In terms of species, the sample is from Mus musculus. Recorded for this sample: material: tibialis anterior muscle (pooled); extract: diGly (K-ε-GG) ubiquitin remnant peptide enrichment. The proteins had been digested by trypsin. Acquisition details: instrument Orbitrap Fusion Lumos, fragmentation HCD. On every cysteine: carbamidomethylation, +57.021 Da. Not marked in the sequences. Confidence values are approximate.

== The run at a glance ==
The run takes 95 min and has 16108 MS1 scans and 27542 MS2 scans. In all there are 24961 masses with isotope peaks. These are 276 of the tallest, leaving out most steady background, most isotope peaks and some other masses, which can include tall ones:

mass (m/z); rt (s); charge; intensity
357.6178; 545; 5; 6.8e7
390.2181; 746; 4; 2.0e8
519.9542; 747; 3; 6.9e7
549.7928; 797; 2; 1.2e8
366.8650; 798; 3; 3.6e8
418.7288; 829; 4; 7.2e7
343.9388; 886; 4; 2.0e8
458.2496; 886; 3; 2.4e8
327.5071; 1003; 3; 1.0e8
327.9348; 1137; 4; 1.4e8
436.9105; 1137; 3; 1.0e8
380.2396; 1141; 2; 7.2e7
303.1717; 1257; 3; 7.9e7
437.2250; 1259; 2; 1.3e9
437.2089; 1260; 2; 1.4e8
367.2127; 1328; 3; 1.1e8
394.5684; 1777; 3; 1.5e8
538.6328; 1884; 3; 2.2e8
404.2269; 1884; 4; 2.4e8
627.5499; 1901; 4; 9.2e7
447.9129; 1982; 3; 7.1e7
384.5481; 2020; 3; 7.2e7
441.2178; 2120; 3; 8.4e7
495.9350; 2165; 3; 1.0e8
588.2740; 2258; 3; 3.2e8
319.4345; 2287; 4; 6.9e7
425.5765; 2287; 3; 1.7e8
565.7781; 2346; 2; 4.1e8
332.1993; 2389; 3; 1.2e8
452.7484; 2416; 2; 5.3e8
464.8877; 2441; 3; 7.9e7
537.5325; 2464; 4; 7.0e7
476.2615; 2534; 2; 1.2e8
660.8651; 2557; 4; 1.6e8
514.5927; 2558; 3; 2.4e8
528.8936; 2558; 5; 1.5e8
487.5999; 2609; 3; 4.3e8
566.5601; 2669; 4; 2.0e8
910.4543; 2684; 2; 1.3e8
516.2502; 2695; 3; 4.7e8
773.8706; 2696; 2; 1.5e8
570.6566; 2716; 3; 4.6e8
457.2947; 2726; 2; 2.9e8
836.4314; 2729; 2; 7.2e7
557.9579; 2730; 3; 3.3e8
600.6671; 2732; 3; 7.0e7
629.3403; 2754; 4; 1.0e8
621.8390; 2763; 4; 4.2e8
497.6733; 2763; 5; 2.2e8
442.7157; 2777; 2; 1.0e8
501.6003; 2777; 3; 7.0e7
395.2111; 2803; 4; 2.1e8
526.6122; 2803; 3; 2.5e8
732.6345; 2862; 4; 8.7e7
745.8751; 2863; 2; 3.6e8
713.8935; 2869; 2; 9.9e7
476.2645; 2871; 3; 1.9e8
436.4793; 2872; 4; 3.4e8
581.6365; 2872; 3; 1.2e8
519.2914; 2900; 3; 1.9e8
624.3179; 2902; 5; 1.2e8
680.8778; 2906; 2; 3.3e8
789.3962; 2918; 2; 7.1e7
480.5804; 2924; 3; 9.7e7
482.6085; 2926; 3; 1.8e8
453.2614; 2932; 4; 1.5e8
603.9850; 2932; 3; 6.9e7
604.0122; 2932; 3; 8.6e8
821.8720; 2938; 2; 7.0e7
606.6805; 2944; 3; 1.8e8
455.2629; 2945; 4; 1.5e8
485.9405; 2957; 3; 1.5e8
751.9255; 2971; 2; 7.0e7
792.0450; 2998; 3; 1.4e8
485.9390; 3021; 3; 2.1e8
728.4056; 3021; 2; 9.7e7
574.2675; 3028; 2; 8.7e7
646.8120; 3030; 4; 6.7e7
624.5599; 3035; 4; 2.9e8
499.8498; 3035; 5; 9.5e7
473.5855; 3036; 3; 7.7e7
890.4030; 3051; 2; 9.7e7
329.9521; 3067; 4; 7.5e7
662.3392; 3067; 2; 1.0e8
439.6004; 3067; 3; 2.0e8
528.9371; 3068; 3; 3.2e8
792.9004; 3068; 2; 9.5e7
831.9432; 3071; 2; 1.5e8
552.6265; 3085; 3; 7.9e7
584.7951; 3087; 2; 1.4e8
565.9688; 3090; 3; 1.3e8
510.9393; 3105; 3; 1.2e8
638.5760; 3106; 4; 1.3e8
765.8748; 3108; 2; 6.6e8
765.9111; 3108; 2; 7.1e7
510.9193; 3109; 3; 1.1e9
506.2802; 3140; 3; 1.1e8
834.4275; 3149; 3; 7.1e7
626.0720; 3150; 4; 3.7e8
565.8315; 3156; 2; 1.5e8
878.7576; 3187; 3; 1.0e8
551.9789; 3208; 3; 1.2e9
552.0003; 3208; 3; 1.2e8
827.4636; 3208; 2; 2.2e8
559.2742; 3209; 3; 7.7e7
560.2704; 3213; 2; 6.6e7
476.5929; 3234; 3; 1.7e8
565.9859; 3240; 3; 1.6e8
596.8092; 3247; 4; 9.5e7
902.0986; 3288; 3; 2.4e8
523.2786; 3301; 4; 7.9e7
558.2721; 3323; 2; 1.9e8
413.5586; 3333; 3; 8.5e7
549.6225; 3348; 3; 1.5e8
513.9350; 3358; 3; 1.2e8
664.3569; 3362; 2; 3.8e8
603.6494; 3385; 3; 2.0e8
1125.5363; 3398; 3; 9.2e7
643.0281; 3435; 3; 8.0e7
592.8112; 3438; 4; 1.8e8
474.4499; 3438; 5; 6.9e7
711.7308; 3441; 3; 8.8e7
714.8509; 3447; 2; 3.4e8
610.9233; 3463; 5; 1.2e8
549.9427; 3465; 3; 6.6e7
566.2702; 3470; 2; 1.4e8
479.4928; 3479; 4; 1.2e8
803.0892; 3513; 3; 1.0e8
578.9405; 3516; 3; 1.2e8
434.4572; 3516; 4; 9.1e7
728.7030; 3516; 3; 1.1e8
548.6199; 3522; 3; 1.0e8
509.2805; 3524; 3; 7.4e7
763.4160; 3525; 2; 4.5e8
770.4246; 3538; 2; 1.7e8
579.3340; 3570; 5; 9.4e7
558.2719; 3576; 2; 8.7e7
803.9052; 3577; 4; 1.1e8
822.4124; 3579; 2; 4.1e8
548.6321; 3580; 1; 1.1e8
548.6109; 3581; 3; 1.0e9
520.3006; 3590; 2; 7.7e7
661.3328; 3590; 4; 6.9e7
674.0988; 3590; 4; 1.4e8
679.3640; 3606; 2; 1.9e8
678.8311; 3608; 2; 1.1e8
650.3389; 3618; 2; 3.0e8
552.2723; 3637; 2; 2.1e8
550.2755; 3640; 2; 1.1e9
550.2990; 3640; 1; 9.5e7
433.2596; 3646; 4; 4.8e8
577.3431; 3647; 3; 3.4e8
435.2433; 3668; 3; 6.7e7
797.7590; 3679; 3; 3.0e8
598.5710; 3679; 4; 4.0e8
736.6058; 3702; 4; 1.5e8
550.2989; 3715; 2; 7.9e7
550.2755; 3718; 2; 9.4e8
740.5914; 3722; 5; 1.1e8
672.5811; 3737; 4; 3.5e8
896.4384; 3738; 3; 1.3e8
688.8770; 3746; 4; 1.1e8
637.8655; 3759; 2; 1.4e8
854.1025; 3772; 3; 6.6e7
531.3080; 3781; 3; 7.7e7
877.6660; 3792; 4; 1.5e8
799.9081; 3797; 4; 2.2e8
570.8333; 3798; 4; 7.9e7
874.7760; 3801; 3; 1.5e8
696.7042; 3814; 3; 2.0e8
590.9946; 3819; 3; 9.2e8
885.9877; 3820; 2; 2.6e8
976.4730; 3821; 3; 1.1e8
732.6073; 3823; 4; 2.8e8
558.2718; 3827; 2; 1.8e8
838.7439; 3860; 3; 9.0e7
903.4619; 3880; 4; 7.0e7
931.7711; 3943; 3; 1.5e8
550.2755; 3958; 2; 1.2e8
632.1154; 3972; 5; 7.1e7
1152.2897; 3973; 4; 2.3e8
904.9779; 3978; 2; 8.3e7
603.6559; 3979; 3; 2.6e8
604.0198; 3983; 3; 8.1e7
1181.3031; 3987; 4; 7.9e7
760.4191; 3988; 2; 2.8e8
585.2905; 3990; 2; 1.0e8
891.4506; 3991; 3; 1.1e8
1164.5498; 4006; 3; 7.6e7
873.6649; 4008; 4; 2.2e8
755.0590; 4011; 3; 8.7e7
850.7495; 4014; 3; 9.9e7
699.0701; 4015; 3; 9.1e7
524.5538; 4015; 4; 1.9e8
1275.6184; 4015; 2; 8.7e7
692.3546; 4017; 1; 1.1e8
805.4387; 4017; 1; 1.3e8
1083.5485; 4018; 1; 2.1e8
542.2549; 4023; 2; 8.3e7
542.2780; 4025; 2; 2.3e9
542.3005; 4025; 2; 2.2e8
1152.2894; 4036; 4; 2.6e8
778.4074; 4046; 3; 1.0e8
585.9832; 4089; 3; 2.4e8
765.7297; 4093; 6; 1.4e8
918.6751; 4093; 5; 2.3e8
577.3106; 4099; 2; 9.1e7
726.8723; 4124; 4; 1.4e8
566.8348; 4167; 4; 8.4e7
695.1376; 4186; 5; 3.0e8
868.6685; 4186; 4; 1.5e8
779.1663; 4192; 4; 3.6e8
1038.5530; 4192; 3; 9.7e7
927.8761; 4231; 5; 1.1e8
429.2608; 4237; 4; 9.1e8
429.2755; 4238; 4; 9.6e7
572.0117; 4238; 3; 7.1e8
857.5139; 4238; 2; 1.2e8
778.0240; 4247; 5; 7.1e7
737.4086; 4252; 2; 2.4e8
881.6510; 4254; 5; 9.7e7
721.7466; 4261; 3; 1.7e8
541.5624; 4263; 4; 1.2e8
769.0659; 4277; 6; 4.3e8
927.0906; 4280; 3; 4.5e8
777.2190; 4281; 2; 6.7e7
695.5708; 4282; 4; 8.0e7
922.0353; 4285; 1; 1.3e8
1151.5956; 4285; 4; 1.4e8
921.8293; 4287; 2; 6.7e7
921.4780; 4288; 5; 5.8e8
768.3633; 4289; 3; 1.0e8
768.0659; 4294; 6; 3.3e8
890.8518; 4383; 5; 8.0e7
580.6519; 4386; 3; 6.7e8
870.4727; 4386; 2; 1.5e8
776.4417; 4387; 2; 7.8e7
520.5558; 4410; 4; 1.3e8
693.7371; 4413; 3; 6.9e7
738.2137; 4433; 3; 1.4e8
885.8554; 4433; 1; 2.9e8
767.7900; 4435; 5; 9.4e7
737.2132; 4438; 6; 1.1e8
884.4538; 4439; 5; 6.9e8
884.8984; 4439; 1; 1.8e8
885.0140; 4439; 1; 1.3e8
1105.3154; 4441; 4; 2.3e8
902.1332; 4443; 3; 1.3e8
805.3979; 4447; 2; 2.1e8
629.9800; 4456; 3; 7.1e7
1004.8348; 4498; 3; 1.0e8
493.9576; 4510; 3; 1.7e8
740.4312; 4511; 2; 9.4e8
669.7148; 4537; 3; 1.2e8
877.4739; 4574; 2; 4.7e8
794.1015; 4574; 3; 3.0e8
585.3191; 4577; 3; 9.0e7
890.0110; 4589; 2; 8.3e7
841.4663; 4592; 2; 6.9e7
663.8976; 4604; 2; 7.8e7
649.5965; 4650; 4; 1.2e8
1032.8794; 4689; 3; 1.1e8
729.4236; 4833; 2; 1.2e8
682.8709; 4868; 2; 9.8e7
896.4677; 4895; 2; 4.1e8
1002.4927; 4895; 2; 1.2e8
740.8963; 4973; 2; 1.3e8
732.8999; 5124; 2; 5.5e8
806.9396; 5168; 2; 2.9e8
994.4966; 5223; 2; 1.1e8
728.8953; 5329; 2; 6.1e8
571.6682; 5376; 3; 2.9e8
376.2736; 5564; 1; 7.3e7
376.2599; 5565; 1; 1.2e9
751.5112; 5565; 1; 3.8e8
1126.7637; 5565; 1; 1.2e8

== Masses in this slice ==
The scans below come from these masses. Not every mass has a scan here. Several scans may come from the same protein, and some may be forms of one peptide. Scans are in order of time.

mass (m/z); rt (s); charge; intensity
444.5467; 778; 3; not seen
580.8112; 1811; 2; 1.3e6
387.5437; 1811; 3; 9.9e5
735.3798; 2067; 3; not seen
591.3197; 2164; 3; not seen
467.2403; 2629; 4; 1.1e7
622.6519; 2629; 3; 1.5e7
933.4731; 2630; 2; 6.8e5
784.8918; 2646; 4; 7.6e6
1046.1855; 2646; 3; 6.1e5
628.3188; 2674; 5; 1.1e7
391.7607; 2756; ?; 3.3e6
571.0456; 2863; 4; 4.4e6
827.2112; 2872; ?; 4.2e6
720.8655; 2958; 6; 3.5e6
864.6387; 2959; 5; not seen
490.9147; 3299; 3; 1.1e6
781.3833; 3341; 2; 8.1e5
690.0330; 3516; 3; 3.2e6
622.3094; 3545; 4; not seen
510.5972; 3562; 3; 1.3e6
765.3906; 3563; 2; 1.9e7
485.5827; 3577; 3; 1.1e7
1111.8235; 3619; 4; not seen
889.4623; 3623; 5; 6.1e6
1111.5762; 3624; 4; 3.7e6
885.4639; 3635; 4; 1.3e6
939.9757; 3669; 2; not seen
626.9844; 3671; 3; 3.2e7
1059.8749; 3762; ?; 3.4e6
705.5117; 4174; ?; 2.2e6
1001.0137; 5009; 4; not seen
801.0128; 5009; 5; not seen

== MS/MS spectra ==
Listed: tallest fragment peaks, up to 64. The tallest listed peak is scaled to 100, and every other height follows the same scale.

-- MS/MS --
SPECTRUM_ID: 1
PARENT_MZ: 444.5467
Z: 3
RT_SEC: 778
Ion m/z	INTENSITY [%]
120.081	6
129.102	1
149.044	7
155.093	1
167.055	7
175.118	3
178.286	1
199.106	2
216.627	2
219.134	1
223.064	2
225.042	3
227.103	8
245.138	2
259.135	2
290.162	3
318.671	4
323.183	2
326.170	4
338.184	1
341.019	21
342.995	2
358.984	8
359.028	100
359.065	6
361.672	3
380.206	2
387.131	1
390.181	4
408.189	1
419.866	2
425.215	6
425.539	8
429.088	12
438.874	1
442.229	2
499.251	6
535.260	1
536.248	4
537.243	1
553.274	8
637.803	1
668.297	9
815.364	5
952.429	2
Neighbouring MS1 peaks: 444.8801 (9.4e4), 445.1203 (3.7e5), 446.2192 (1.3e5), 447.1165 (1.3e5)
Likeliest peptide: HK(+114.04)HFDQSYR
Match probability: 0.99
From: Myomesin 2 (Myom2, Q14BI5)
Peak assignments: 120.081 is Imm-F, 175.118 is y1, 259.135 is b3++, 338.184 is y2, 380.206 is b2, 390.181 is b5++, 408.189 is y6++, 425.215 is y3, 438.874 is p-NH3+++, 499.251 is b3-H2O, 535.260 is y4-H2O, 536.248 is y4-NH3, 553.274 is y4, 668.297 is y5, 815.364 is y6, 952.429 is y7

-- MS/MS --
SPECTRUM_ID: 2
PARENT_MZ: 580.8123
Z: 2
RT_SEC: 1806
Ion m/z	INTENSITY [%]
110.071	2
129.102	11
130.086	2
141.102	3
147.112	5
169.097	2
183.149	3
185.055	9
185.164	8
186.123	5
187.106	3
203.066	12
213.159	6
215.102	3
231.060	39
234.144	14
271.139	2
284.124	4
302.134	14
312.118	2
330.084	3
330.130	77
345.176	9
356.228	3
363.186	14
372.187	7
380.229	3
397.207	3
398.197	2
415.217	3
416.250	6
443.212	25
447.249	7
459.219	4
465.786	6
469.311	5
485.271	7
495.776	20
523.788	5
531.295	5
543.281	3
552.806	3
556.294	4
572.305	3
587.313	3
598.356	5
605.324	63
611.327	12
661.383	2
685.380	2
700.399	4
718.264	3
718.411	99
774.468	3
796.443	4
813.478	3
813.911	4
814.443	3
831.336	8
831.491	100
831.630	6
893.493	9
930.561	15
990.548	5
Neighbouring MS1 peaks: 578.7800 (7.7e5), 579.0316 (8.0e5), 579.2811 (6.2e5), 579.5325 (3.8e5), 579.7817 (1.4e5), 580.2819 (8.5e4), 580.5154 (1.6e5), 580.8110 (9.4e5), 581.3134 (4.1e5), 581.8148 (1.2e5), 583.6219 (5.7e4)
Likeliest peptide: DDVLLK(+114.04)ESK
Match probability: 0.99
From: Myomesin 2 (Myom2, Q14BI5)
Peak assignments: 129.102 is y1-H2O, 130.086 is y1-NH3, 147.112 is y1, 185.164 is int. VL-CO, 187.106 is int. DV-CO, 203.066 is a2, 213.159 is int. VL, 215.102 is int. DV, 231.060 is b2, 234.144 is y2, 302.134 is a3, 312.118 is b3-H2O, 330.130 is b3, 345.176 is y3-H2O, 356.228 is int. LK(+114.04), 363.186 is y3, 372.187 is int. K(+114.04)E, 415.217 is a4, 416.250 is y6++, 443.212 is b4, 459.219 is int. K(+114.04)ES, 465.786 is y7++, 469.311 is int. LLK(+114.04), 485.271 is int. LK(+114.04)E, 556.294 is b5, 572.305 is p-NH3++, 587.313 is y4-H2O, 598.356 is int. LLK(+114.04)E, 605.324 is y4, 700.399 is y5-H2O, 718.411 is y5, 813.478 is y6-H2O, 831.491 is y6, 930.561 is y7
Further peaks fit a co-eluting peptide: GTGKPSRPSKPTVAM(+15.99)DPIAPPGKPQNPR, 5+, precursor 580.31. Ions: 611.327 is y5, 796.443 is y7, 893.493 is y8, 990.548 is y9

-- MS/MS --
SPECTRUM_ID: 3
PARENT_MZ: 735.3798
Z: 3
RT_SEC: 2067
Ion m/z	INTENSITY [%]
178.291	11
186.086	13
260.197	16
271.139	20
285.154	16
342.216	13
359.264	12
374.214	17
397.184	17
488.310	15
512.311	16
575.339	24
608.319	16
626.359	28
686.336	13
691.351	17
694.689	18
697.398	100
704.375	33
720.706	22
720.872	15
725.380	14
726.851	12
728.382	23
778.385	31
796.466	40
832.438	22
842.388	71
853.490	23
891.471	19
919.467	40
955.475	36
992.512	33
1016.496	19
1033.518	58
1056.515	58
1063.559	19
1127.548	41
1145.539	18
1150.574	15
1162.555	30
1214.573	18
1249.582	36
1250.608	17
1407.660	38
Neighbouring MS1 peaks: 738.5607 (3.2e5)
Likeliest peptide: VK(+114.04)AVNAVGTSENSQESEVIK as its M+1 isotope
Match probability: 0.99
From: Myomesin 2 (Myom2, Q14BI5)
Peak assignments: 186.086 is int. NA, 260.197 is y2, 285.154 is int. AVN, 342.216 is b2, 359.264 is y3, 488.310 is y4, 512.311 is b4, 575.339 is y5, 626.359 is b5, 686.336 is b13++, 697.398 is b6, 704.375 is y6, 796.466 is b7, 832.438 is y7, 853.490 is b8, 919.467 is y8, 1016.496 is y9-NH3, 1033.518 is y9, 1145.539 is y10-NH3, 1162.555 is y10, 1249.582 is y11, 1407.660 is y13

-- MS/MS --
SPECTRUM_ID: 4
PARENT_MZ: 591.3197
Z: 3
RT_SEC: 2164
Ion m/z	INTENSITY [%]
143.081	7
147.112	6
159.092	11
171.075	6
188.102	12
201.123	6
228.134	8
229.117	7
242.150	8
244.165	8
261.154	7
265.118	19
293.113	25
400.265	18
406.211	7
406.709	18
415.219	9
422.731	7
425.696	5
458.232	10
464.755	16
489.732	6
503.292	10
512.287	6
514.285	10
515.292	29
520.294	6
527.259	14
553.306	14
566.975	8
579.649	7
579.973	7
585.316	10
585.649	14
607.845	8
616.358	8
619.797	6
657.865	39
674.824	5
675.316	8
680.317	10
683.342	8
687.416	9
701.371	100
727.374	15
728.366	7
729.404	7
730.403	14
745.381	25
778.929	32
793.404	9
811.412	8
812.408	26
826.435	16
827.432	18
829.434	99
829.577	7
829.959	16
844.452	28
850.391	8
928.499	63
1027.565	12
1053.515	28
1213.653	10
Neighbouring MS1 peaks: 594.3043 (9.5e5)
Likeliest peptide: NTK(+114.04)TSVVVQWDRPK
Match probability: 0.99
From: Myomesin 2 (Myom2, Q14BI5)
Peak assignments: 147.112 is y1, 159.092 is Imm-W, 188.102 is a2, 228.134 is int. VQ, 244.165 is y2, 400.265 is y3, 406.211 is y6-H2O++, 406.709 is y6-NH3++, 415.219 is y6++, 422.731 is b7++, 458.232 is b3, 464.755 is y7++, 514.285 is y8++, 515.292 is y4, 553.306 is y13+++, 585.316 is p-H2O+++, 585.649 is p-NH3+++, 657.865 is y11++, 701.371 is y5, 727.374 is b6-H2O, 745.381 is b6, 778.929 is y12++, 811.412 is y6-H2O, 812.408 is y6-NH3, 826.435 is b7-H2O, 827.432 is b7-NH3, 829.434 is y6, 844.452 is b7, 928.499 is y7, 1027.565 is y8, 1213.653 is y10

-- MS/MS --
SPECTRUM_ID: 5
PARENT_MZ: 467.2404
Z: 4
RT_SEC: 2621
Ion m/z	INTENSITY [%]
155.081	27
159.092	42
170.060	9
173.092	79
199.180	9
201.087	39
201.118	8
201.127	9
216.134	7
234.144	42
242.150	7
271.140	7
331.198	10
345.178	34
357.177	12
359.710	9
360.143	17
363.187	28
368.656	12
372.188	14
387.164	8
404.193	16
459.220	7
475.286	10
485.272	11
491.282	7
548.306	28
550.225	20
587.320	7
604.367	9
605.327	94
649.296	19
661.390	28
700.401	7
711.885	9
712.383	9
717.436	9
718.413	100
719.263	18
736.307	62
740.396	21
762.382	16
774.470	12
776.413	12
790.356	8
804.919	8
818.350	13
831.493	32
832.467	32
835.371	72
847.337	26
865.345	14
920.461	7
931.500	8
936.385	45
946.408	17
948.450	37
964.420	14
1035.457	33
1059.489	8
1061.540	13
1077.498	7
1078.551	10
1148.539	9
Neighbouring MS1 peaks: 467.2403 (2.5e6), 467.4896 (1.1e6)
Against scan 2, this peptide measures about 705.32 Da heavier. Shared peaks include that scan's y2, y3, y4, y5 and y6. Shifted by that mass: that scan's b2 to 936.385 (b7 here), b3 to 1035.457 (b8 here), b4 to 1148.539 (b9 here).
Likeliest peptide: AEWYRDDVLLK(+114.04)ESK
Match probability: 0.99
From: Myomesin 2 (Myom2, Q14BI5)
Peak assignments: 159.092 is Imm-W, 173.092 is a2, 201.087 is b2, 216.134 is y2-H2O, 234.144 is y2, 345.178 is y3-H2O, 359.710 is y5++, 363.187 is y3, 372.188 is int. K(+114.04)E, 387.164 is b3, 459.220 is int. K(+114.04)ES, 485.272 is int. LK(+114.04)E, 550.225 is b4, 587.320 is y4-H2O, 605.327 is y4, 700.401 is y5-H2O, 718.413 is y5, 740.396 is y11++, 831.493 is y6, 936.385 is b7, 1035.457 is b8, 1148.539 is b9

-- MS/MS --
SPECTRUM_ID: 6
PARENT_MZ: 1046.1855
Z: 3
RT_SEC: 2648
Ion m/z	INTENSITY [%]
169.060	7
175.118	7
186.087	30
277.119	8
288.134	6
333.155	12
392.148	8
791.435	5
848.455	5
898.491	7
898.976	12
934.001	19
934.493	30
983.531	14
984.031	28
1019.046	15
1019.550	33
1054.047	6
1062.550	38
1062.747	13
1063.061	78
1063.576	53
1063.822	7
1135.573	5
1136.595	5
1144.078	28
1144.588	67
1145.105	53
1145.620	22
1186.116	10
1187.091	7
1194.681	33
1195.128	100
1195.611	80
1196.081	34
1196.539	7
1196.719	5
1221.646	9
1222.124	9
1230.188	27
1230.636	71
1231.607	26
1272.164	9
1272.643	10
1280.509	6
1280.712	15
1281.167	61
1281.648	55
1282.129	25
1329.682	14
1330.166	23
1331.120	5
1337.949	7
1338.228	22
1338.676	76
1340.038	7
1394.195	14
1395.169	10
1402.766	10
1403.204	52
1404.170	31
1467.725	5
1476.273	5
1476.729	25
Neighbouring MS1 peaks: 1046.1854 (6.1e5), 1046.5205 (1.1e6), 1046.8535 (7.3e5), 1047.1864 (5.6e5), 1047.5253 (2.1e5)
Likeliest peptide: ANFEDTATYSAVATNSHGQVSTNAAVVVRR
Match probability: 0.90
From: Myomesin 2 (Myom2, Q14BI5)
Peak assignments: 169.060 is b2-NH3, 175.118 is y1, 186.087 is b2, 333.155 is b3, 898.491 is y17++, 934.001 is y18++, 983.531 is y19++, 984.031 is y19++ isotope, 1019.046 is y20++, 1019.550 is y20++ isotope, 1054.047 is y21-NH3++, 1062.550 is y21++, 1063.061 is y21++ isotope, 1135.573 is y22-NH3++, 1144.078 is y22++, 1144.588 is y22++ isotope, 1186.116 is y23-NH3++, 1221.646 is y24-NH3++, 1272.164 is y25-NH3++, 1329.682 is y26-NH3++, 1394.195 is y27-NH3++, 1395.169 is b28-NH3++, 1467.725 is y28-NH3++

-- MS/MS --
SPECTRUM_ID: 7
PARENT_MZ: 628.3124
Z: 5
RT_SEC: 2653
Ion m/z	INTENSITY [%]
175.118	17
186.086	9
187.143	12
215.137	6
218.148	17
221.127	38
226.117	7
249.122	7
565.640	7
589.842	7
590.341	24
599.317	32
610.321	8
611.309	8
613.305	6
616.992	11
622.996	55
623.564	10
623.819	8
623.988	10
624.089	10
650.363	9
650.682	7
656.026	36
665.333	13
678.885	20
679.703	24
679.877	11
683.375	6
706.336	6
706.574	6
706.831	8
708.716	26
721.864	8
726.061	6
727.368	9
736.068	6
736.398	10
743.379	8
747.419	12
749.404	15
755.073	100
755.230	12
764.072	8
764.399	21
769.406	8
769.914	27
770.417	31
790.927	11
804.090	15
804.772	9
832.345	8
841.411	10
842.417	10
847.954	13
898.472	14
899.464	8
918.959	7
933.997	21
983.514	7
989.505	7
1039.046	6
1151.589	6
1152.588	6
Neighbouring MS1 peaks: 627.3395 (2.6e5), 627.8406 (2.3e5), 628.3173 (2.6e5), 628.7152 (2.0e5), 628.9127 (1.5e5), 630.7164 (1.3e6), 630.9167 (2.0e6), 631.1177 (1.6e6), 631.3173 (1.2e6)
Likeliest peptide: ANFEDTATYSAVATNSHGQVSTNAAVVVRR as its M+1 isotope
Match probability: 0.85
Alternatives: other [0.15]
From: Myomesin 2 (Myom2, Q14BI5)
Peak assignments: 175.118 is y1, 186.086 is b2, 565.640 is y16+++, 599.317 is y17+++, 622.996 is y18+++, 650.363 is y12++, 656.026 is y19+++, 678.885 is y13++, 679.703 is y20+++, 708.716 is y21+++, 747.419 is y14++, 790.927 is y15++, 832.345 is b8-H2O, 847.954 is y16++, 898.472 is y17++, 933.997 is y18++, 983.514 is y19++

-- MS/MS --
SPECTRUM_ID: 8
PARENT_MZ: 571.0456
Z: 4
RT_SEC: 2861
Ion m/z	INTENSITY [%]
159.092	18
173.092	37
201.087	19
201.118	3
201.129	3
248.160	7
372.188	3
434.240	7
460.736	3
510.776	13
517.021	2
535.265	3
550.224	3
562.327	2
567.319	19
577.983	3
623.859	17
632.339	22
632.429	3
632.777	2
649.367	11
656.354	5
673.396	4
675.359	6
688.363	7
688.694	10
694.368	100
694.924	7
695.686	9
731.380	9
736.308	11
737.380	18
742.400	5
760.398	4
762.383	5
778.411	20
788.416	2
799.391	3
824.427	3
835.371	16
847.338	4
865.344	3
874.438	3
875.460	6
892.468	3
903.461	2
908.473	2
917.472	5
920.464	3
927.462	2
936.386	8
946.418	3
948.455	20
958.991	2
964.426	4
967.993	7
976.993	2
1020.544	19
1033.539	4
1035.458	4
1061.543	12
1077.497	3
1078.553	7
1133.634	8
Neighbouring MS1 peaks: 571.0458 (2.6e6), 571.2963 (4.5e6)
Compared with scan 5, the neutral mass is about 415.22 Da heavier. The peaks in common include that scan's b2, b4, b7 and b8. Moved by the same mass, divided by the ion's charge: scan 5's y2 to 649.367 (y5 here), y3 to 778.411 (y6 here), y4 to 1020.544 (y7 here), y5 to 1133.634 (y8 here), y5++ to 567.319 (y8++ here).
Likeliest peptide: AEWYRDDVLLK(+114.04)ESKWTK
Match probability: 0.99
From: Myomesin 2 (Myom2, Q14BI5)
Peak assignments: 159.092 is Imm-W, 173.092 is a2, 201.087 is b2, 248.160 is y2, 372.188 is int. K(+114.04)E, 434.240 is y3, 510.776 is y7++, 550.224 is b4, 562.327 is y4, 567.319 is y8++, 577.983 is y13+++, 623.859 is y9++, 632.339 is y14+++, 649.367 is y5, 673.396 is y10++, 694.368 is y15+++, 737.380 is y16+++, 760.398 is y6-H2O, 778.411 is y6, 788.416 is y12++, 936.386 is b7, 1020.544 is y7, 1035.458 is b8, 1133.634 is y8

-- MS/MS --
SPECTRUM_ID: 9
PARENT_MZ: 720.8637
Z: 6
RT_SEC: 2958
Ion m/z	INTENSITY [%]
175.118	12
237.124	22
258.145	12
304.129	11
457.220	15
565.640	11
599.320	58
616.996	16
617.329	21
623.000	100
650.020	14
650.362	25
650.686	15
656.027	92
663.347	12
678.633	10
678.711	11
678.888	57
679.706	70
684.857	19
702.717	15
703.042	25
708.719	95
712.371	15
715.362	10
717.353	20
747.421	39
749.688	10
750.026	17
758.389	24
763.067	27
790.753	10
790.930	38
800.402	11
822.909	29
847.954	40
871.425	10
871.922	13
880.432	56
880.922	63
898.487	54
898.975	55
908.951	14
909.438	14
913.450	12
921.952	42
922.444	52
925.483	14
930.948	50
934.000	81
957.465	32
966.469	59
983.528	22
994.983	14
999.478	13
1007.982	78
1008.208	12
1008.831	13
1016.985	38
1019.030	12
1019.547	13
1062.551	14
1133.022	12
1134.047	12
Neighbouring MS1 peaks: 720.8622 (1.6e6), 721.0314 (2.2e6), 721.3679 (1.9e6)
Likeliest peptide: YGVHTLEINRANFEDTATYSAVATNSHGQVSTNAAVVVRR as its M+1 isotope
Match probability: 0.90
From: Myomesin 2 (Myom2, Q14BI5)
Peak assignments: 175.118 is y1, 258.145 is int. SAV, 457.220 is b4, 565.640 is y16+++, 599.320 is y17+++, 623.000 is y18+++, 656.027 is y19+++, 678.888 is y13++, 679.706 is y20+++, 684.857 is b12++, 708.719 is y21+++, 747.421 is y14++, 758.389 is b13++, 763.067 is y22+++, 790.930 is y15++, 800.402 is b7, 822.909 is b14++, 847.954 is y16++, 871.425 is b15-H2O++, 871.922 is b15-NH3++, 880.432 is b15++, 898.487 is y17++, 921.952 is b16-H2O++, 922.444 is b16-NH3++, 925.483 is y18-NH3++, 930.948 is b16++, 934.000 is y18++, 957.465 is b17-H2O++, 966.469 is b17++, 983.528 is y19++, 1007.982 is b18-H2O++, 1016.985 is b18++, 1062.551 is y21++, 1133.022 is b20-H2O++

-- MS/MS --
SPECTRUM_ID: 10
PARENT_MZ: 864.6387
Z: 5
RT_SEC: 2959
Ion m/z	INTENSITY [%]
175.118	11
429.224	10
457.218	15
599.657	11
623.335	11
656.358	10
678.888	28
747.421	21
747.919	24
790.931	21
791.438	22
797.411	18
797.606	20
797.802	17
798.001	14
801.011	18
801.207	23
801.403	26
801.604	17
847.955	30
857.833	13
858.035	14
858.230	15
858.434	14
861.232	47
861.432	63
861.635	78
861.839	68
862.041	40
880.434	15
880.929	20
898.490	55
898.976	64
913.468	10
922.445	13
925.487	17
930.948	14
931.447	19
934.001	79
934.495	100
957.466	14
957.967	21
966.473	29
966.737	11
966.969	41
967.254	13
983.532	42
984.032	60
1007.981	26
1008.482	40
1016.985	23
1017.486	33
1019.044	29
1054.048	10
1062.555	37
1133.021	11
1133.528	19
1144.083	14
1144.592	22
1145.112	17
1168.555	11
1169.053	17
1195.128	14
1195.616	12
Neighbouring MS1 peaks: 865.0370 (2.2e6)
Against scan 6, this peptide measures about 1182.62 Da heavier. Recurring here: scan 6's y1, y17++, y18++, y19++, y20++, y21++ and y22++.
Likeliest peptide: YGVHTLEINRANFEDTATYSAVATNSHGQVSTNAAVVVRR
Match probability: 0.90
From: Myomesin 2 (Myom2, Q14BI5)
Peak assignments: 175.118 is y1, 429.224 is a4, 457.218 is b4, 678.888 is y13++, 747.421 is y14++, 747.919 is y14++ isotope, 790.931 is y15++, 791.438 is y15++ isotope, 847.955 is y16++, 861.232 is p-NH3^5, 861.432 is p-NH3^5 isotope, 861.635 is p-NH3^5 2nd isotope, 861.839 is p-NH3^5 3rd isotope, 880.434 is b15++, 880.929 is b15++ isotope, 898.490 is y17++, 913.468 is b8, 922.445 is b16-NH3++, 925.487 is y18-NH3++, 930.948 is b16++, 931.447 is b16++ isotope, 934.001 is y18++, 934.495 is y18++ isotope, 957.466 is b17-H2O++, 957.967 is b17-NH3++, 966.473 is b17++, 966.969 is b17++ isotope, 983.532 is y19++, 984.032 is y19++ isotope, 1007.981 is b18-H2O++, 1008.482 is b18-NH3++, 1016.985 is b18++, 1017.486 is b18++ isotope, 1019.044 is y20++, 1054.048 is y21-NH3++, 1062.555 is y21++, 1133.021 is b20-H2O++, 1133.528 is b20-NH3++, 1144.083 is y22++, 1144.592 is y22++ isotope, 1168.555 is b21-H2O++, 1169.053 is b21-NH3++

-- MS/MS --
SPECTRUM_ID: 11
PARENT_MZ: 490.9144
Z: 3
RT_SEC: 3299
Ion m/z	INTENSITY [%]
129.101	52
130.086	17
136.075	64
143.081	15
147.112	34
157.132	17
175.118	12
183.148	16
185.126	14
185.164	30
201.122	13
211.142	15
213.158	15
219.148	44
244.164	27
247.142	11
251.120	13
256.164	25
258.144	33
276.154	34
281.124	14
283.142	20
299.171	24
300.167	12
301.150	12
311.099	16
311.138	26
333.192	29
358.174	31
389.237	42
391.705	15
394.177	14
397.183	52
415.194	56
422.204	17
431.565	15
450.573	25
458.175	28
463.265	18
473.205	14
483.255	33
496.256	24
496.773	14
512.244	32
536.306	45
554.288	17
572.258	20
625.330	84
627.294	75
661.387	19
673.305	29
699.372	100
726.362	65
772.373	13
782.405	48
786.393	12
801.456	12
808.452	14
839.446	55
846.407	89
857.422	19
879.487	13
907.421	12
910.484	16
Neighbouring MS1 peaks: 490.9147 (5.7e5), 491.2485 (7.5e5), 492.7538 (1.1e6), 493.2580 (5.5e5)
Likeliest peptide: GK(+114.04)DPLM(+15.99)YFIEK
Match probability: 0.99
From: Myomesin 2 (Myom2, Q14BI5)
Peak assignments: 129.101 is y1-H2O, 130.086 is y1-NH3, 136.075 is Imm-Y, 147.112 is y1, 258.144 is y2-H2O, 276.154 is y2, 283.142 is b2-NH3, 300.167 is b2, 389.237 is y3, 397.183 is b3-H2O, 415.194 is b3, 458.175 is int. M(+15.99)YF, 473.205 is int. DPLM(+15.99), 512.244 is b4, 536.306 is y4, 625.330 is b5, 699.372 is y5, 772.373 is b6, 782.405 is y6-CH4SO, 846.407 is y6

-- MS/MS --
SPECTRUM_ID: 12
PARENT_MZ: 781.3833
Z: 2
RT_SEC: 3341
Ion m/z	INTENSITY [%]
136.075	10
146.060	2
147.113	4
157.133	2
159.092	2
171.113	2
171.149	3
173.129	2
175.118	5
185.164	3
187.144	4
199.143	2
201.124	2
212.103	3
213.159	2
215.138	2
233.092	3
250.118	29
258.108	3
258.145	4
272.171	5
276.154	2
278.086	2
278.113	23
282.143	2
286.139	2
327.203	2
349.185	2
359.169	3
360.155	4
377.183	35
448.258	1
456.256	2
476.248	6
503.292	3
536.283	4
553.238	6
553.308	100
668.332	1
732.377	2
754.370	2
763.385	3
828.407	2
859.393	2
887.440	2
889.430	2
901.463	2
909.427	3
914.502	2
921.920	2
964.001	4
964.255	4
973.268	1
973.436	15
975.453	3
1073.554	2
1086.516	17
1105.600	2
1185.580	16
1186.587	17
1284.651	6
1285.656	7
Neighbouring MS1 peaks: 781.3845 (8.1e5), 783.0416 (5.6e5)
Likeliest peptide: NYVVLSW(+31.99)DPPSPR
Match probability: 0.90
From: Myomesin 2 (Myom2, Q14BI5)
Peak assignments: 136.075 is Imm-Y, 159.092 is Imm-W, 171.149 is int. VV-CO, 173.129 is int. LS-CO, 175.118 is y1, 185.164 is int. VL-CO, 199.143 is int. VV, 201.124 is int. LS, 213.159 is int. VL, 250.118 is a2, 272.171 is y2, 278.113 is b2, 282.143 is int. PPS, 349.185 is a3, 359.169 is b3-H2O, 360.155 is b3-NH3, 377.183 is b3, 456.256 is y4, 476.248 is b4, 536.283 is y5-NH3, 553.308 is y5, 668.332 is y6, 973.436 is y8, 1086.516 is y9, 1185.580 is y10, 1186.587 is y10 isotope, 1284.651 is y11, 1285.656 is y11 isotope

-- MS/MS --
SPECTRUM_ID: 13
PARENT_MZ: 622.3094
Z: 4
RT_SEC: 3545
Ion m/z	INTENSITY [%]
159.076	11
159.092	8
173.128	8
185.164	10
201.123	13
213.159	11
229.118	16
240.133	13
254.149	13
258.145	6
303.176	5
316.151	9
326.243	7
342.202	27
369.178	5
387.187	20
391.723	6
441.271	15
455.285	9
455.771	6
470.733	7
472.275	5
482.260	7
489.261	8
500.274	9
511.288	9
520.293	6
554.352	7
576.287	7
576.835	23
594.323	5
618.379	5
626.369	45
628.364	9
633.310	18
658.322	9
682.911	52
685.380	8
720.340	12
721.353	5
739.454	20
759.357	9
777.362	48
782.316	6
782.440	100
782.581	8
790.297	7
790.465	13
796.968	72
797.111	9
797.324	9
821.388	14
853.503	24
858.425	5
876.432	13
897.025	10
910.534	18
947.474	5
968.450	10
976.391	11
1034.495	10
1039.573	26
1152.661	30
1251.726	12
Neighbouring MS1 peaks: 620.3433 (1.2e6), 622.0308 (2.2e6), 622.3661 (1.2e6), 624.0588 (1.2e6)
Likeliest peptide: GKDPLM(+15.99)YFIEK(+114.04)SAVGSGSWQR
Match probability: 0.99
From: Myomesin 2 (Myom2, Q14BI5)
Peak assignments: 159.092 is Imm-W, 240.133 is int. SAV-H2O, 258.145 is int. SAV, 303.176 is y2, 489.261 is y3, 511.288 is b5, 576.287 is y4, 594.323 is b6-CH4SO, 633.310 is y5, 658.322 is b6, 720.340 is y6, 759.357 is y7-H2O, 777.362 is y7, 821.388 is b7, 858.425 is y8-H2O, 876.432 is y8, 947.474 is y9, 968.450 is b8, 1034.495 is y10
Further peaks fit a co-eluting peptide: ASIDILVIEKPGPPSSIK, 3+, precursor 622.03. Ions: 159.076 is b2, 387.187 is b4, 500.274 is b5, 628.364 is y6, 782.440 is y8, 910.534 is y9, 1039.573 is y10, 1152.661 is y11, 1251.726 is y12

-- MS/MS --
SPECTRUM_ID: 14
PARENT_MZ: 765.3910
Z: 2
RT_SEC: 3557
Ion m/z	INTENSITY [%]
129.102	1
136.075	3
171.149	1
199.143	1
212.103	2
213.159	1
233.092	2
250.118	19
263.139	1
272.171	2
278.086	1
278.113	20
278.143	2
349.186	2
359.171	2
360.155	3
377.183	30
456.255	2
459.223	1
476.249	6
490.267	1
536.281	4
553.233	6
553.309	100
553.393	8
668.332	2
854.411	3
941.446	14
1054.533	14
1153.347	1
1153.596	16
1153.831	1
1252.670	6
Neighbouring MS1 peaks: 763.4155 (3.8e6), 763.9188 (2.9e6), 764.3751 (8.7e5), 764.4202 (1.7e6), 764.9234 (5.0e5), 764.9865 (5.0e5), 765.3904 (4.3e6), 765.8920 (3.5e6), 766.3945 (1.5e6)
Relative to scan 12, the neutral mass is about 31.98 Da lighter. The peaks in common include that scan's b2, b3, b4, y2, y4, y5 and y6. Shifted by that mass: that scan's y8 to 941.446, y9 to 1054.533, y10 to 1153.596, y11 to 1252.670.
Likeliest peptide: NYVVLSWDPPSPR
Match probability: 0.99
From: Myomesin 2 (Myom2, Q14BI5)
Peak assignments: 136.075 is Imm-Y, 171.149 is int. VV-CO, 199.143 is int. VV, 213.159 is int. VL, 250.118 is a2, 263.139 is int. YV, 272.171 is y2, 278.113 is b2, 349.186 is a3, 359.171 is b3-H2O, 360.155 is b3-NH3, 377.183 is b3, 456.255 is y4, 459.223 is b4-NH3, 476.249 is b4, 536.281 is y5-NH3, 553.309 is y5, 668.332 is y6, 854.411 is y7, 941.446 is y8, 1054.533 is y9, 1153.596 is y10, 1252.670 is y11

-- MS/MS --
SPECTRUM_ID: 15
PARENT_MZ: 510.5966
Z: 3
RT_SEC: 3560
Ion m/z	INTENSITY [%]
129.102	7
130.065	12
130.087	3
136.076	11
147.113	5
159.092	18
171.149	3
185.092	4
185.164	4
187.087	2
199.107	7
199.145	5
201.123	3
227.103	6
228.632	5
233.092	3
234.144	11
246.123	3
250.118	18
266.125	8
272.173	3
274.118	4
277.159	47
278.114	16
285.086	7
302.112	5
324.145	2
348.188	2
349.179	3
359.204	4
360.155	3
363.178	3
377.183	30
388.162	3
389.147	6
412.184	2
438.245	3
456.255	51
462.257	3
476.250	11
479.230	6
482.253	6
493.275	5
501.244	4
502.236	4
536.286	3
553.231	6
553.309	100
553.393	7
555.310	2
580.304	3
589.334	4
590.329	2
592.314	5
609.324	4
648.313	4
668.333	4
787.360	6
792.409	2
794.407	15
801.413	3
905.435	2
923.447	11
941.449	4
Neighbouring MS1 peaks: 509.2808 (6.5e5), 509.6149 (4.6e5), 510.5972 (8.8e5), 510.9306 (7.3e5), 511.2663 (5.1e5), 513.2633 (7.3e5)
The same neutral mass as scan 14, at another charge and at about the same time. Recurring here: that scan's b2, b3, b4, y2, y4, y5, y6 and y8.
Likeliest peptide: NYVVLSWDPPSPR
Match probability: 0.99
From: Myomesin 2 (Myom2, Q14BI5)
Peak assignments: 136.076 is Imm-Y, 159.092 is Imm-W, 171.149 is int. VV-CO, 185.092 is int. PS, 199.145 is int. VV, 201.123 is int. LS, 228.632 is y4++, 246.123 is int. SW-CO, 250.118 is a2, 272.173 is y2, 274.118 is int. SW, 277.159 is y5++, 278.114 is b2, 302.112 is int. WD, 359.204 is y3, 360.155 is b3-NH3, 377.183 is b3, 389.147 is int. SWD, 438.245 is y4-H2O, 456.255 is y4, 476.250 is b4, 536.286 is y5-NH3, 553.309 is y5, 589.334 is b5, 668.333 is y6, 941.449 is y8

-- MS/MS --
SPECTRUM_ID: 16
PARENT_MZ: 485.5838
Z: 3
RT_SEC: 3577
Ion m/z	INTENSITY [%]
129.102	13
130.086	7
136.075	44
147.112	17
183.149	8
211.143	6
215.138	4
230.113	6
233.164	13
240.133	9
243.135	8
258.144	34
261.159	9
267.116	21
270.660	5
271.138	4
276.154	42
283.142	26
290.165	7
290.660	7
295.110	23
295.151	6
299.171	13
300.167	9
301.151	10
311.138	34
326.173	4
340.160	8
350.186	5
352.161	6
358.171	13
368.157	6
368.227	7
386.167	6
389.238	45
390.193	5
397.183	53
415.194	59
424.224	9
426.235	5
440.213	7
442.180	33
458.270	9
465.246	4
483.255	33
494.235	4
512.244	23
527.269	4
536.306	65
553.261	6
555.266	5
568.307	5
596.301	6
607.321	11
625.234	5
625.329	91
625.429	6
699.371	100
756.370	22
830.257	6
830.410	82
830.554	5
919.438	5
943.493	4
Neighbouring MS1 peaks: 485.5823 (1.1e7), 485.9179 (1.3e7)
Compared with scan 11, this peptide measures about 15.99 Da lighter. The peaks in common include scan 11's b3, b4, b5, y1, y2, y3, y4 and y5. Shifted by that mass: that scan's b6 to 756.370, y6 to 830.410.
Likeliest peptide: GK(+114.04)DPLMYFIEK
Match probability: 0.99
From: Myomesin 2 (Myom2, Q14BI5)
Peak assignments: 129.102 is y1-H2O, 130.086 is y1-NH3, 136.075 is Imm-Y, 147.112 is y1, 183.149 is int. PL-CO, 211.143 is int. PL, 215.138 is int. IE-CO, 233.164 is int. FI-CO, 243.135 is int. IE, 258.144 is y2-H2O, 261.159 is int. FI, 267.116 is int. MY-CO, 276.154 is y2, 283.142 is b2-NH3, 295.110 is int. MY, 300.167 is b2, 311.138 is int. YF, 326.173 is int. DPL, 350.186 is y5++, 358.171 is int. K(+114.04)D, 389.238 is y3, 397.183 is b3-H2O, 415.194 is b3, 424.224 is int. YFI, 442.180 is int. MYF, 494.235 is b4-H2O, 512.244 is b4, 536.306 is y4, 553.261 is int. YFIE, 555.266 is int. LMYF, 568.307 is int. K(+114.04)DPL, 607.321 is b5-H2O, 625.329 is b5, 699.371 is y5, 756.370 is b6, 830.410 is y6, 919.438 is b7, 943.493 is y7

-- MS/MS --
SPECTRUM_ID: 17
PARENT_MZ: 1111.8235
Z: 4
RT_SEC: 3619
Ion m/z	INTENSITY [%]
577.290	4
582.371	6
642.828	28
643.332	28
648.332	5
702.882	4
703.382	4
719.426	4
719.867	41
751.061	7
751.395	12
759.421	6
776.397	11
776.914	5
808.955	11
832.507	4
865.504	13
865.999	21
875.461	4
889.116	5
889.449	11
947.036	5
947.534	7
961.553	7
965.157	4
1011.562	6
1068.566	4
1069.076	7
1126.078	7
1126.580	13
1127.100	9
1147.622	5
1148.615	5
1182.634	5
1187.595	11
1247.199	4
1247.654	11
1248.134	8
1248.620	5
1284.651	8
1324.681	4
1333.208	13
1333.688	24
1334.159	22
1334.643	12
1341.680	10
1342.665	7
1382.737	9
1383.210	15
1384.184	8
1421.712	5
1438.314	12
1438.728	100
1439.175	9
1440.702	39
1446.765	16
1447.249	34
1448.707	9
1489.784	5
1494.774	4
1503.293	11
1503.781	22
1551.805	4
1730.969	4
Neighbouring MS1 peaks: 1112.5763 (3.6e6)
Likeliest peptide: RLQAIHLEGEKEIVIYQ(+0.98)DDLEGDVQIPGPPTNVQASEVSR
Match probability: 0.90
From: Myomesin 2 (Myom2, Q14BI5)
Peak assignments: 577.290 is y5, 582.371 is b5, 642.828 is y12++, 643.332 is y12++ isotope, 648.332 is y6, 702.882 is b12++, 703.382 is b12++ isotope, 719.426 is b6, 719.867 is y14++, 751.395 is b19+++, 759.421 is b13++, 776.397 is y7, 808.955 is b14++, 832.507 is b7, 865.504 is b15++, 865.999 is b15++ isotope, 875.461 is y8, 889.449 is b23+++, 947.036 is b16++, 947.534 is b16++ isotope, 961.553 is b8, 965.157 is b25+++, 1011.562 is b17++, 1069.076 is b18++, 1126.580 is b19++, 1147.622 is b10, 1187.595 is y11, 1247.654 is b21++, 1284.651 is y12, 1324.681 is b23-H2O++, 1333.688 is b23++, 1341.680 is y13, 1383.210 is b24++, 1421.712 is y14-NH3, 1438.728 is y14, 1447.249 is b25++, 1494.774 is b26-H2O++, 1503.781 is b26++, 1551.805 is y15

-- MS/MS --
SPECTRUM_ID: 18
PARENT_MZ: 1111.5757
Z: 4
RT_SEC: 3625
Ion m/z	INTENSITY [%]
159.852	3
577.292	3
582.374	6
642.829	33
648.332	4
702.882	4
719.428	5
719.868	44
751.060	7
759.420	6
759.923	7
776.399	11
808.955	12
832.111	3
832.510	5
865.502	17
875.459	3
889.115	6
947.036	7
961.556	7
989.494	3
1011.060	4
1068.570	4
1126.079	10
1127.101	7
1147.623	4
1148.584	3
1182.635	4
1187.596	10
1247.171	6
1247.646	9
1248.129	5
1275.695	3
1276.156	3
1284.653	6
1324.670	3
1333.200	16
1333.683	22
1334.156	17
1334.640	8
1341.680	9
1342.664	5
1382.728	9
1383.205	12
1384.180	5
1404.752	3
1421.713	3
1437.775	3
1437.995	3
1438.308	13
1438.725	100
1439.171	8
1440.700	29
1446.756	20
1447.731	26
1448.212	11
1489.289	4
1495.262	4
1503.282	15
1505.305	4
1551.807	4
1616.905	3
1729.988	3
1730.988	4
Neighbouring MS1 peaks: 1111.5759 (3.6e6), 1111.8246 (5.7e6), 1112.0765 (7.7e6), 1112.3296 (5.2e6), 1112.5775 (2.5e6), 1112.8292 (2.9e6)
Relative to scan 17, the neutral mass is about 0.99 Da lighter. Shared peaks include that scan's y8, y11, y12, y12++, y13, y14, y14++ and y15. Shifted by that mass, divided by the ion's charge: that scan's b17++ to 1011.060, b18++ to 1068.570, b19++ to 1126.079, b19+++ to 751.060, b21++ to 1247.171.
Likeliest peptide: RLQAIHLEGEKEIVIYQDDLEGDVQIPGPPTNVQASEVSR
Match probability: 0.99
From: Myomesin 2 (Myom2, Q14BI5)
Peak assignments: 577.292 is y5, 582.374 is b5, 642.829 is y12++, 648.332 is y6, 702.882 is b12++, 719.428 is b6, 719.868 is y14++, 751.060 is b19+++, 759.420 is b13++, 759.923 is b13++ isotope, 776.399 is y7, 808.955 is b14++, 832.510 is b7, 865.502 is b15++, 875.459 is y8, 889.115 is b23+++, 947.036 is b16++, 961.556 is b8, 989.494 is y9, 1011.060 is b17++, 1068.570 is b18++, 1126.079 is b19++, 1147.623 is b10, 1182.635 is b20++, 1187.596 is y11, 1247.171 is b21++, 1275.695 is b11, 1284.653 is y12, 1324.670 is y13-NH3, 1333.200 is b23++, 1341.680 is y13, 1382.728 is b24++, 1404.752 is b12, 1421.713 is y14-NH3, 1438.725 is y14, 1446.756 is b25++, 1503.282 is b26++, 1551.807 is y15, 1616.905 is b14, 1729.988 is b15, 1730.988 is b15 isotope

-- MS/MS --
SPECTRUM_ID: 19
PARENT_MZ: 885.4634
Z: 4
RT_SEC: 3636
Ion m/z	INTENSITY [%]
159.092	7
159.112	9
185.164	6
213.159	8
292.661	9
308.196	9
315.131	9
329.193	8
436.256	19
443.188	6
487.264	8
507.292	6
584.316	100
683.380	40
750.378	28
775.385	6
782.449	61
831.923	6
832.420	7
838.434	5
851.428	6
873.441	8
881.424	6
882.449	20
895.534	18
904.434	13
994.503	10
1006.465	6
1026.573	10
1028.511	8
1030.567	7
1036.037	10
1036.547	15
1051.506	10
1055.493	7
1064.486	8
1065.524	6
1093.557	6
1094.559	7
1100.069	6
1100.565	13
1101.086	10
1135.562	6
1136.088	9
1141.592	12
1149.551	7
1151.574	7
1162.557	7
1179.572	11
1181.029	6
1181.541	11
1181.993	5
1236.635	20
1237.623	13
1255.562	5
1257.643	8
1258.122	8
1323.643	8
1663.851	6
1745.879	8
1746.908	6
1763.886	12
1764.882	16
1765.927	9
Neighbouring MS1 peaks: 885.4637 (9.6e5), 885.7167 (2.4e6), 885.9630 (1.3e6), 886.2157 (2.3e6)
Likeliest peptide: VLSANK(+114.04)HGLSDPSEITPPIQAQDMIVVPSAPGR
Match probability: 0.90
From: Myomesin 2 (Myom2, Q14BI5)
Peak assignments: 185.164 is a2, 213.159 is b2, 292.661 is y6++, 308.196 is int. PPI, 315.131 is int. AQD, 329.193 is y3, 436.256 is int. PPIQ, 443.188 is int. QAQD, 487.264 is y5, 507.292 is int. PPIQA, 584.316 is y6, 683.380 is y7, 775.385 is b14++, 782.449 is y8, 831.923 is b15++, 832.420 is y31++++, 838.434 is b23+++, 873.441 is b16-H2O++, 882.449 is b16++, 895.534 is y9, 1026.573 is y10, 1036.037 is b19++, 1036.547 is b19++ isotope, 1094.559 is y21-H2O++, 1100.069 is b20++, 1100.565 is b20++ isotope, 1141.592 is y11, 1236.635 is b11, 1663.851 is y31++, 1745.879 is b16-H2O, 1763.886 is b16, 1764.882 is b16 isotope

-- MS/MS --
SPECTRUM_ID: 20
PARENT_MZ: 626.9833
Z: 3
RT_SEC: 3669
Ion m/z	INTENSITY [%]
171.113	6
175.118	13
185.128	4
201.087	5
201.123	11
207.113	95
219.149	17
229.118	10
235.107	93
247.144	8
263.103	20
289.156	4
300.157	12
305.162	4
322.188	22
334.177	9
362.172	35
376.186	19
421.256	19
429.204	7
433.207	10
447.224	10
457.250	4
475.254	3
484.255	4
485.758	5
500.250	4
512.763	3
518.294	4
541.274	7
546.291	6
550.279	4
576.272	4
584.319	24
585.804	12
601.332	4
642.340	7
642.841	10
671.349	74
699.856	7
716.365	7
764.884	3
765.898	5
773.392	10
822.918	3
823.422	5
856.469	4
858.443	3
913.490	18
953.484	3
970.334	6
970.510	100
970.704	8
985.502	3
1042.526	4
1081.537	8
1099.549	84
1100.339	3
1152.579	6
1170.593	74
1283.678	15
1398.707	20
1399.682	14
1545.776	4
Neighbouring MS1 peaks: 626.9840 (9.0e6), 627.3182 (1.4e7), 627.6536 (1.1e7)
Likeliest peptide: YAVFDLAEGK(+114.04)SYVFR
Match probability: 0.99
From: Myomesin 2 (Myom2, Q14BI5)
Peak assignments: 171.113 is int. AV, 175.118 is y1, 185.128 is int. LA, 201.087 is int. AE, 201.123 is int. DL-CO, 207.113 is a2, 219.149 is int. VF-CO, 229.118 is int. DL, 235.107 is b2, 247.144 is int. VF, 263.103 is int. FD, 300.157 is int. DLA, 305.162 is y2-NH3, 322.188 is y2, 334.177 is b3, 362.172 is int. VFD, 376.186 is int. FDL, 421.256 is y3, 433.207 is int. AVFD, 447.224 is int. FDLA, 457.250 is y6++, 475.254 is int. VFDL, 485.758 is y7++, 500.250 is int. AEGK(+114.04), 541.274 is y8-H2O++, 550.279 is y8++, 584.319 is y4, 585.804 is y9++, 642.340 is y10++, 642.841 is y10++ isotope, 671.349 is y5, 699.856 is y11++, 764.884 is y12-NH3++, 773.392 is y12++, 822.918 is y13++, 823.422 is y13++ isotope, 858.443 is y14++, 913.490 is y6, 953.484 is y7-NH3, 970.510 is y7, 1081.537 is y8-H2O, 1099.549 is y8, 1152.579 is y9-H2O, 1170.593 is y9, 1283.678 is y10, 1398.707 is y11, 1545.776 is y12

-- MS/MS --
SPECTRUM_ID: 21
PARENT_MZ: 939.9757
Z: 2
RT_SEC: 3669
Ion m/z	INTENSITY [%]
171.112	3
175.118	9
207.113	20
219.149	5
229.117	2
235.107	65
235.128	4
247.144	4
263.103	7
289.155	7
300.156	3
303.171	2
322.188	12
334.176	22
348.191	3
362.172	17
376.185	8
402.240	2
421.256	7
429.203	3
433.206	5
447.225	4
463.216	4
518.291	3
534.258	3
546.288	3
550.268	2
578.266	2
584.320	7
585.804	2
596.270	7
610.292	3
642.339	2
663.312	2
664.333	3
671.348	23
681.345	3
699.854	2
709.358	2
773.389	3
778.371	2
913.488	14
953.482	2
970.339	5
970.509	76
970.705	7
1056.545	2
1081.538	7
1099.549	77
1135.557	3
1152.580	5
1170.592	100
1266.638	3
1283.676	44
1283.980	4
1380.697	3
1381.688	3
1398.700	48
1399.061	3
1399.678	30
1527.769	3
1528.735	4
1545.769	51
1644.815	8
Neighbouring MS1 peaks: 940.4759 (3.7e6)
The same neutral mass as scan 20, in a different charge state and at about the same time. Recurring here: that scan's y9, y9++, y10, y10++, y11, y11++, y12 and y12++.
Likeliest peptide: YAVFDLAEGK(+114.04)SYVFR
Match probability: 0.99
From: Myomesin 2 (Myom2, Q14BI5)
Peak assignments: 171.112 is int. AV, 175.118 is y1, 207.113 is a2, 219.149 is int. VF-CO, 229.117 is int. DL, 235.107 is b2, 247.144 is int. VF, 263.103 is int. FD, 300.156 is int. DLA, 322.188 is y2, 334.176 is b3, 362.172 is int. VFD, 376.185 is int. FDL, 421.256 is y3, 433.206 is int. AVFD, 447.225 is int. FDLA, 578.266 is b5-H2O, 584.320 is y4, 585.804 is y9++, 596.270 is b5, 642.339 is y10++, 671.348 is y5, 699.854 is y11++, 709.358 is b6, 773.389 is y12++, 913.488 is y6, 953.482 is y7-NH3, 970.509 is y7, 1081.538 is y8-H2O, 1099.549 is y8, 1152.580 is y9-H2O, 1170.592 is y9, 1266.638 is y10-NH3, 1283.676 is y10, 1380.697 is y11-H2O, 1381.688 is y11-NH3, 1398.700 is y11, 1527.769 is y12-H2O, 1528.735 is y12-NH3, 1545.769 is y12

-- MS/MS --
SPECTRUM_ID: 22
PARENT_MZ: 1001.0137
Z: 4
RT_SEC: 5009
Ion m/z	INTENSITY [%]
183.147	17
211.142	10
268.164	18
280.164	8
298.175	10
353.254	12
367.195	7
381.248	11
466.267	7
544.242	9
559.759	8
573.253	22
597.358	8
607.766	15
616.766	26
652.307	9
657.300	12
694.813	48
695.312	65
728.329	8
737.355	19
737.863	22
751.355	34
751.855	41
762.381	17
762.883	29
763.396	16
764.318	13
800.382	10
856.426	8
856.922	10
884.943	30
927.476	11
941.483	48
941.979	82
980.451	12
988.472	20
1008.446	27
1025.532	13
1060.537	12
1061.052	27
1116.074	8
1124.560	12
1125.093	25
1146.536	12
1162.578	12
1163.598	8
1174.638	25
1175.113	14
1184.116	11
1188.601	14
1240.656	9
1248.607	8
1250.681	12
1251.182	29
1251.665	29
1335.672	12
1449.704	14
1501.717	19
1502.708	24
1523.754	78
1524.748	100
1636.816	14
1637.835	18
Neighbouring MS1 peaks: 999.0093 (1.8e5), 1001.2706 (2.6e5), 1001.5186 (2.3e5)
Likeliest peptide: YRGEEEPFHSVGLPIGLPLSSVIPYTHFDVQFLEK
Match probability: 0.90
From: Myomesin 2 (Myom2, Q14BI5)
Peak assignments: 268.164 is int. GLP, 280.164 is int. PLS-H2O, 298.175 is int. PLS, 381.248 is int. GLPI, 573.253 is b9++, 597.358 is int. PLSSVI, 607.766 is b10-H2O++, 616.766 is b10++, 657.300 is b11-H2O++, 694.813 is b12++, 695.312 is b12++ isotope, 751.355 is b13++, 751.855 is b13++ isotope, 762.381 is y12++, 762.883 is y12++ isotope, 764.318 is b6, 856.426 is b15++, 856.922 is b15++ isotope, 884.943 is b16++, 941.483 is b17++, 941.979 is b17++ isotope, 980.451 is a8, 1008.446 is b8, 1025.532 is y8, 1060.537 is y18++, 1124.560 is b21-H2O++, 1162.578 is y9, 1250.681 is y22++, 1251.182 is y22++ isotope, 1501.717 is b13, 1502.708 is b13 isotope, 1523.754 is y12, 1524.748 is y12 isotope, 1636.816 is y13

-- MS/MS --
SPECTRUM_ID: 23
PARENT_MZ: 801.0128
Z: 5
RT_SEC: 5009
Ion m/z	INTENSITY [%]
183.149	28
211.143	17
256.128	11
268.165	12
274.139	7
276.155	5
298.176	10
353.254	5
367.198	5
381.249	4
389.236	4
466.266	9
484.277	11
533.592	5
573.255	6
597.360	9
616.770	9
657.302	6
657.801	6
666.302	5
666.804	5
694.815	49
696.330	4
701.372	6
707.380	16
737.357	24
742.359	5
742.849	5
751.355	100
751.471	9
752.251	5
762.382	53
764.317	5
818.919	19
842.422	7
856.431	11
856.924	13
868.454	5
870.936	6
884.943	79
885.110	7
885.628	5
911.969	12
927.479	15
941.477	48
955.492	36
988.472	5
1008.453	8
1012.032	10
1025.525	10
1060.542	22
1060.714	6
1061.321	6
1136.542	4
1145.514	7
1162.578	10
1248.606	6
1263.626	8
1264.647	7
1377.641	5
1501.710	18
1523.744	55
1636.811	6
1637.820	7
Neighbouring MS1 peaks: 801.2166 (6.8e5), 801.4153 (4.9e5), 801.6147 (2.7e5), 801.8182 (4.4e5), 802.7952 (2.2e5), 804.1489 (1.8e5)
The same neutral mass as scan 22, in a different charge state and at about the same time. Shared peaks include scan 22's b16++, b17++, y8, y9, y12, y12++, y13 and y18++.
Likeliest peptide: YRGEEEPFHSVGLPIGLPLSSVIPYTHFDVQFLEK
Match probability: 0.99
From: Myomesin 2 (Myom2, Q14BI5)
Peak assignments: 183.149 is int. LP-CO, 211.143 is int. LP, 256.128 is int. SSV-H2O, 268.165 is int. GLP, 274.139 is int. SSV, 276.155 is y2, 298.176 is int. PLS, 381.249 is int. GLPI, 389.236 is y3, 484.277 is int. PLSSV, 533.592 is b14+++, 573.255 is b9++, 597.360 is int. PLSSVI, 616.770 is b10++, 657.302 is b11-H2O++, 657.801 is b11-NH3++, 666.302 is b11++, 666.804 is b11++ isotope, 694.815 is b12++, 707.380 is y18+++, 742.359 is b13-H2O++, 742.849 is b13-NH3++, 751.355 is b13++, 762.382 is y12++, 764.317 is b6, 818.919 is y13++, 856.431 is b15++, 868.454 is y14++, 884.943 is b16++, 911.969 is y15++, 941.477 is b17++, 955.492 is y16++, 1008.453 is b8, 1012.032 is y17++, 1025.525 is y8, 1060.542 is y18++, 1145.514 is b9, 1162.578 is y9, 1263.626 is y10, 1501.710 is b13, 1523.744 is y12, 1636.811 is y13, 1637.820 is y13 isotope

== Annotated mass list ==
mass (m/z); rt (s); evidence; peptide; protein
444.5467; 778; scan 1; HK(+114.04)HFDQSYR; Myom2
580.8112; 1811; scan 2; DDVLLK(+114.04)ESK; Myom2
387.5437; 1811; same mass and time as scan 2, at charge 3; DDVLLK(+114.04)ESK; Myom2
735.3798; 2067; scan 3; VK(+114.04)AVNAVGTSENSQESEVIK as its M+1 isotope; Myom2
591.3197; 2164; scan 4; NTK(+114.04)TSVVVQWDRPK; Myom2
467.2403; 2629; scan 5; AEWYRDDVLLK(+114.04)ESK; Myom2
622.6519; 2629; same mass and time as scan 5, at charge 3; AEWYRDDVLLK(+114.04)ESK; Myom2
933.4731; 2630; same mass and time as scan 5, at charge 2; AEWYRDDVLLK(+114.04)ESK; Myom2
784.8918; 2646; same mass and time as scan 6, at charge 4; ANFEDTATYSAVATNSHGQVSTNAAVVVRR; Myom2
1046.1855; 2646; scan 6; ANFEDTATYSAVATNSHGQVSTNAAVVVRR; Myom2
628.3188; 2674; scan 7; ANFEDTATYSAVATNSHGQVSTNAAVVVRR as its M+1 isotope; Myom2
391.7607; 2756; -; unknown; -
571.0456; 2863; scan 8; AEWYRDDVLLK(+114.04)ESKWTK; Myom2
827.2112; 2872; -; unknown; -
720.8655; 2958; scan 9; YGVHTLEINRANFEDTATYSAVATNSHGQVSTNAAVVVRR as its M+1 isotope; Myom2
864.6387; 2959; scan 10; YGVHTLEINRANFEDTATYSAVATNSHGQVSTNAAVVVRR; Myom2
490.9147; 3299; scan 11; GK(+114.04)DPLM(+15.99)YFIEK; Myom2
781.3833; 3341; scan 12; NYVVLSW(+31.99)DPPSPR; Myom2
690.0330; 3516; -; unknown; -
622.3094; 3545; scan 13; GKDPLM(+15.99)YFIEK(+114.04)SAVGSGSWQR; Myom2
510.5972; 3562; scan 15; NYVVLSWDPPSPR; Myom2
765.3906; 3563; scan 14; NYVVLSWDPPSPR; Myom2
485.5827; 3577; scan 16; GK(+114.04)DPLMYFIEK; Myom2
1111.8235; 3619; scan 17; RLQAIHLEGEKEIVIYQ(+0.98)DDLEGDVQIPGPPTNVQASEVSR; Myom2
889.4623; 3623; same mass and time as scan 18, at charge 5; RLQAIHLEGEKEIVIYQDDLEGDVQIPGPPTNVQASEVSR; Myom2
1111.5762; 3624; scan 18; RLQAIHLEGEKEIVIYQDDLEGDVQIPGPPTNVQASEVSR; Myom2
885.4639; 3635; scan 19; VLSANK(+114.04)HGLSDPSEITPPIQAQDMIVVPSAPGR; Myom2
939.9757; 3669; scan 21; YAVFDLAEGK(+114.04)SYVFR; Myom2
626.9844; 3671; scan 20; YAVFDLAEGK(+114.04)SYVFR; Myom2
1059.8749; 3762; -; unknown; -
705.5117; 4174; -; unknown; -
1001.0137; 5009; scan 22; YRGEEEPFHSVGLPIGLPLSSVIPYTHFDVQFLEK; Myom2
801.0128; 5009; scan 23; YRGEEEPFHSVGLPIGLPLSSVIPYTHFDVQFLEK; Myom2

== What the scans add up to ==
- Scans 1, 2, 3, 4, 5, 6, 7, 8, 9, 10, 11, 12, 13, 14, 15, 16, 17, 18, 19, 20, 21, 22 and 23: 15 peptides of Myomesin 2 (Myom2, Q14BI5). These scans cover residues 13-21, 209-283, 314-330, 485-558, 570-617, 623-636 and 684-703 of its 1463 residues.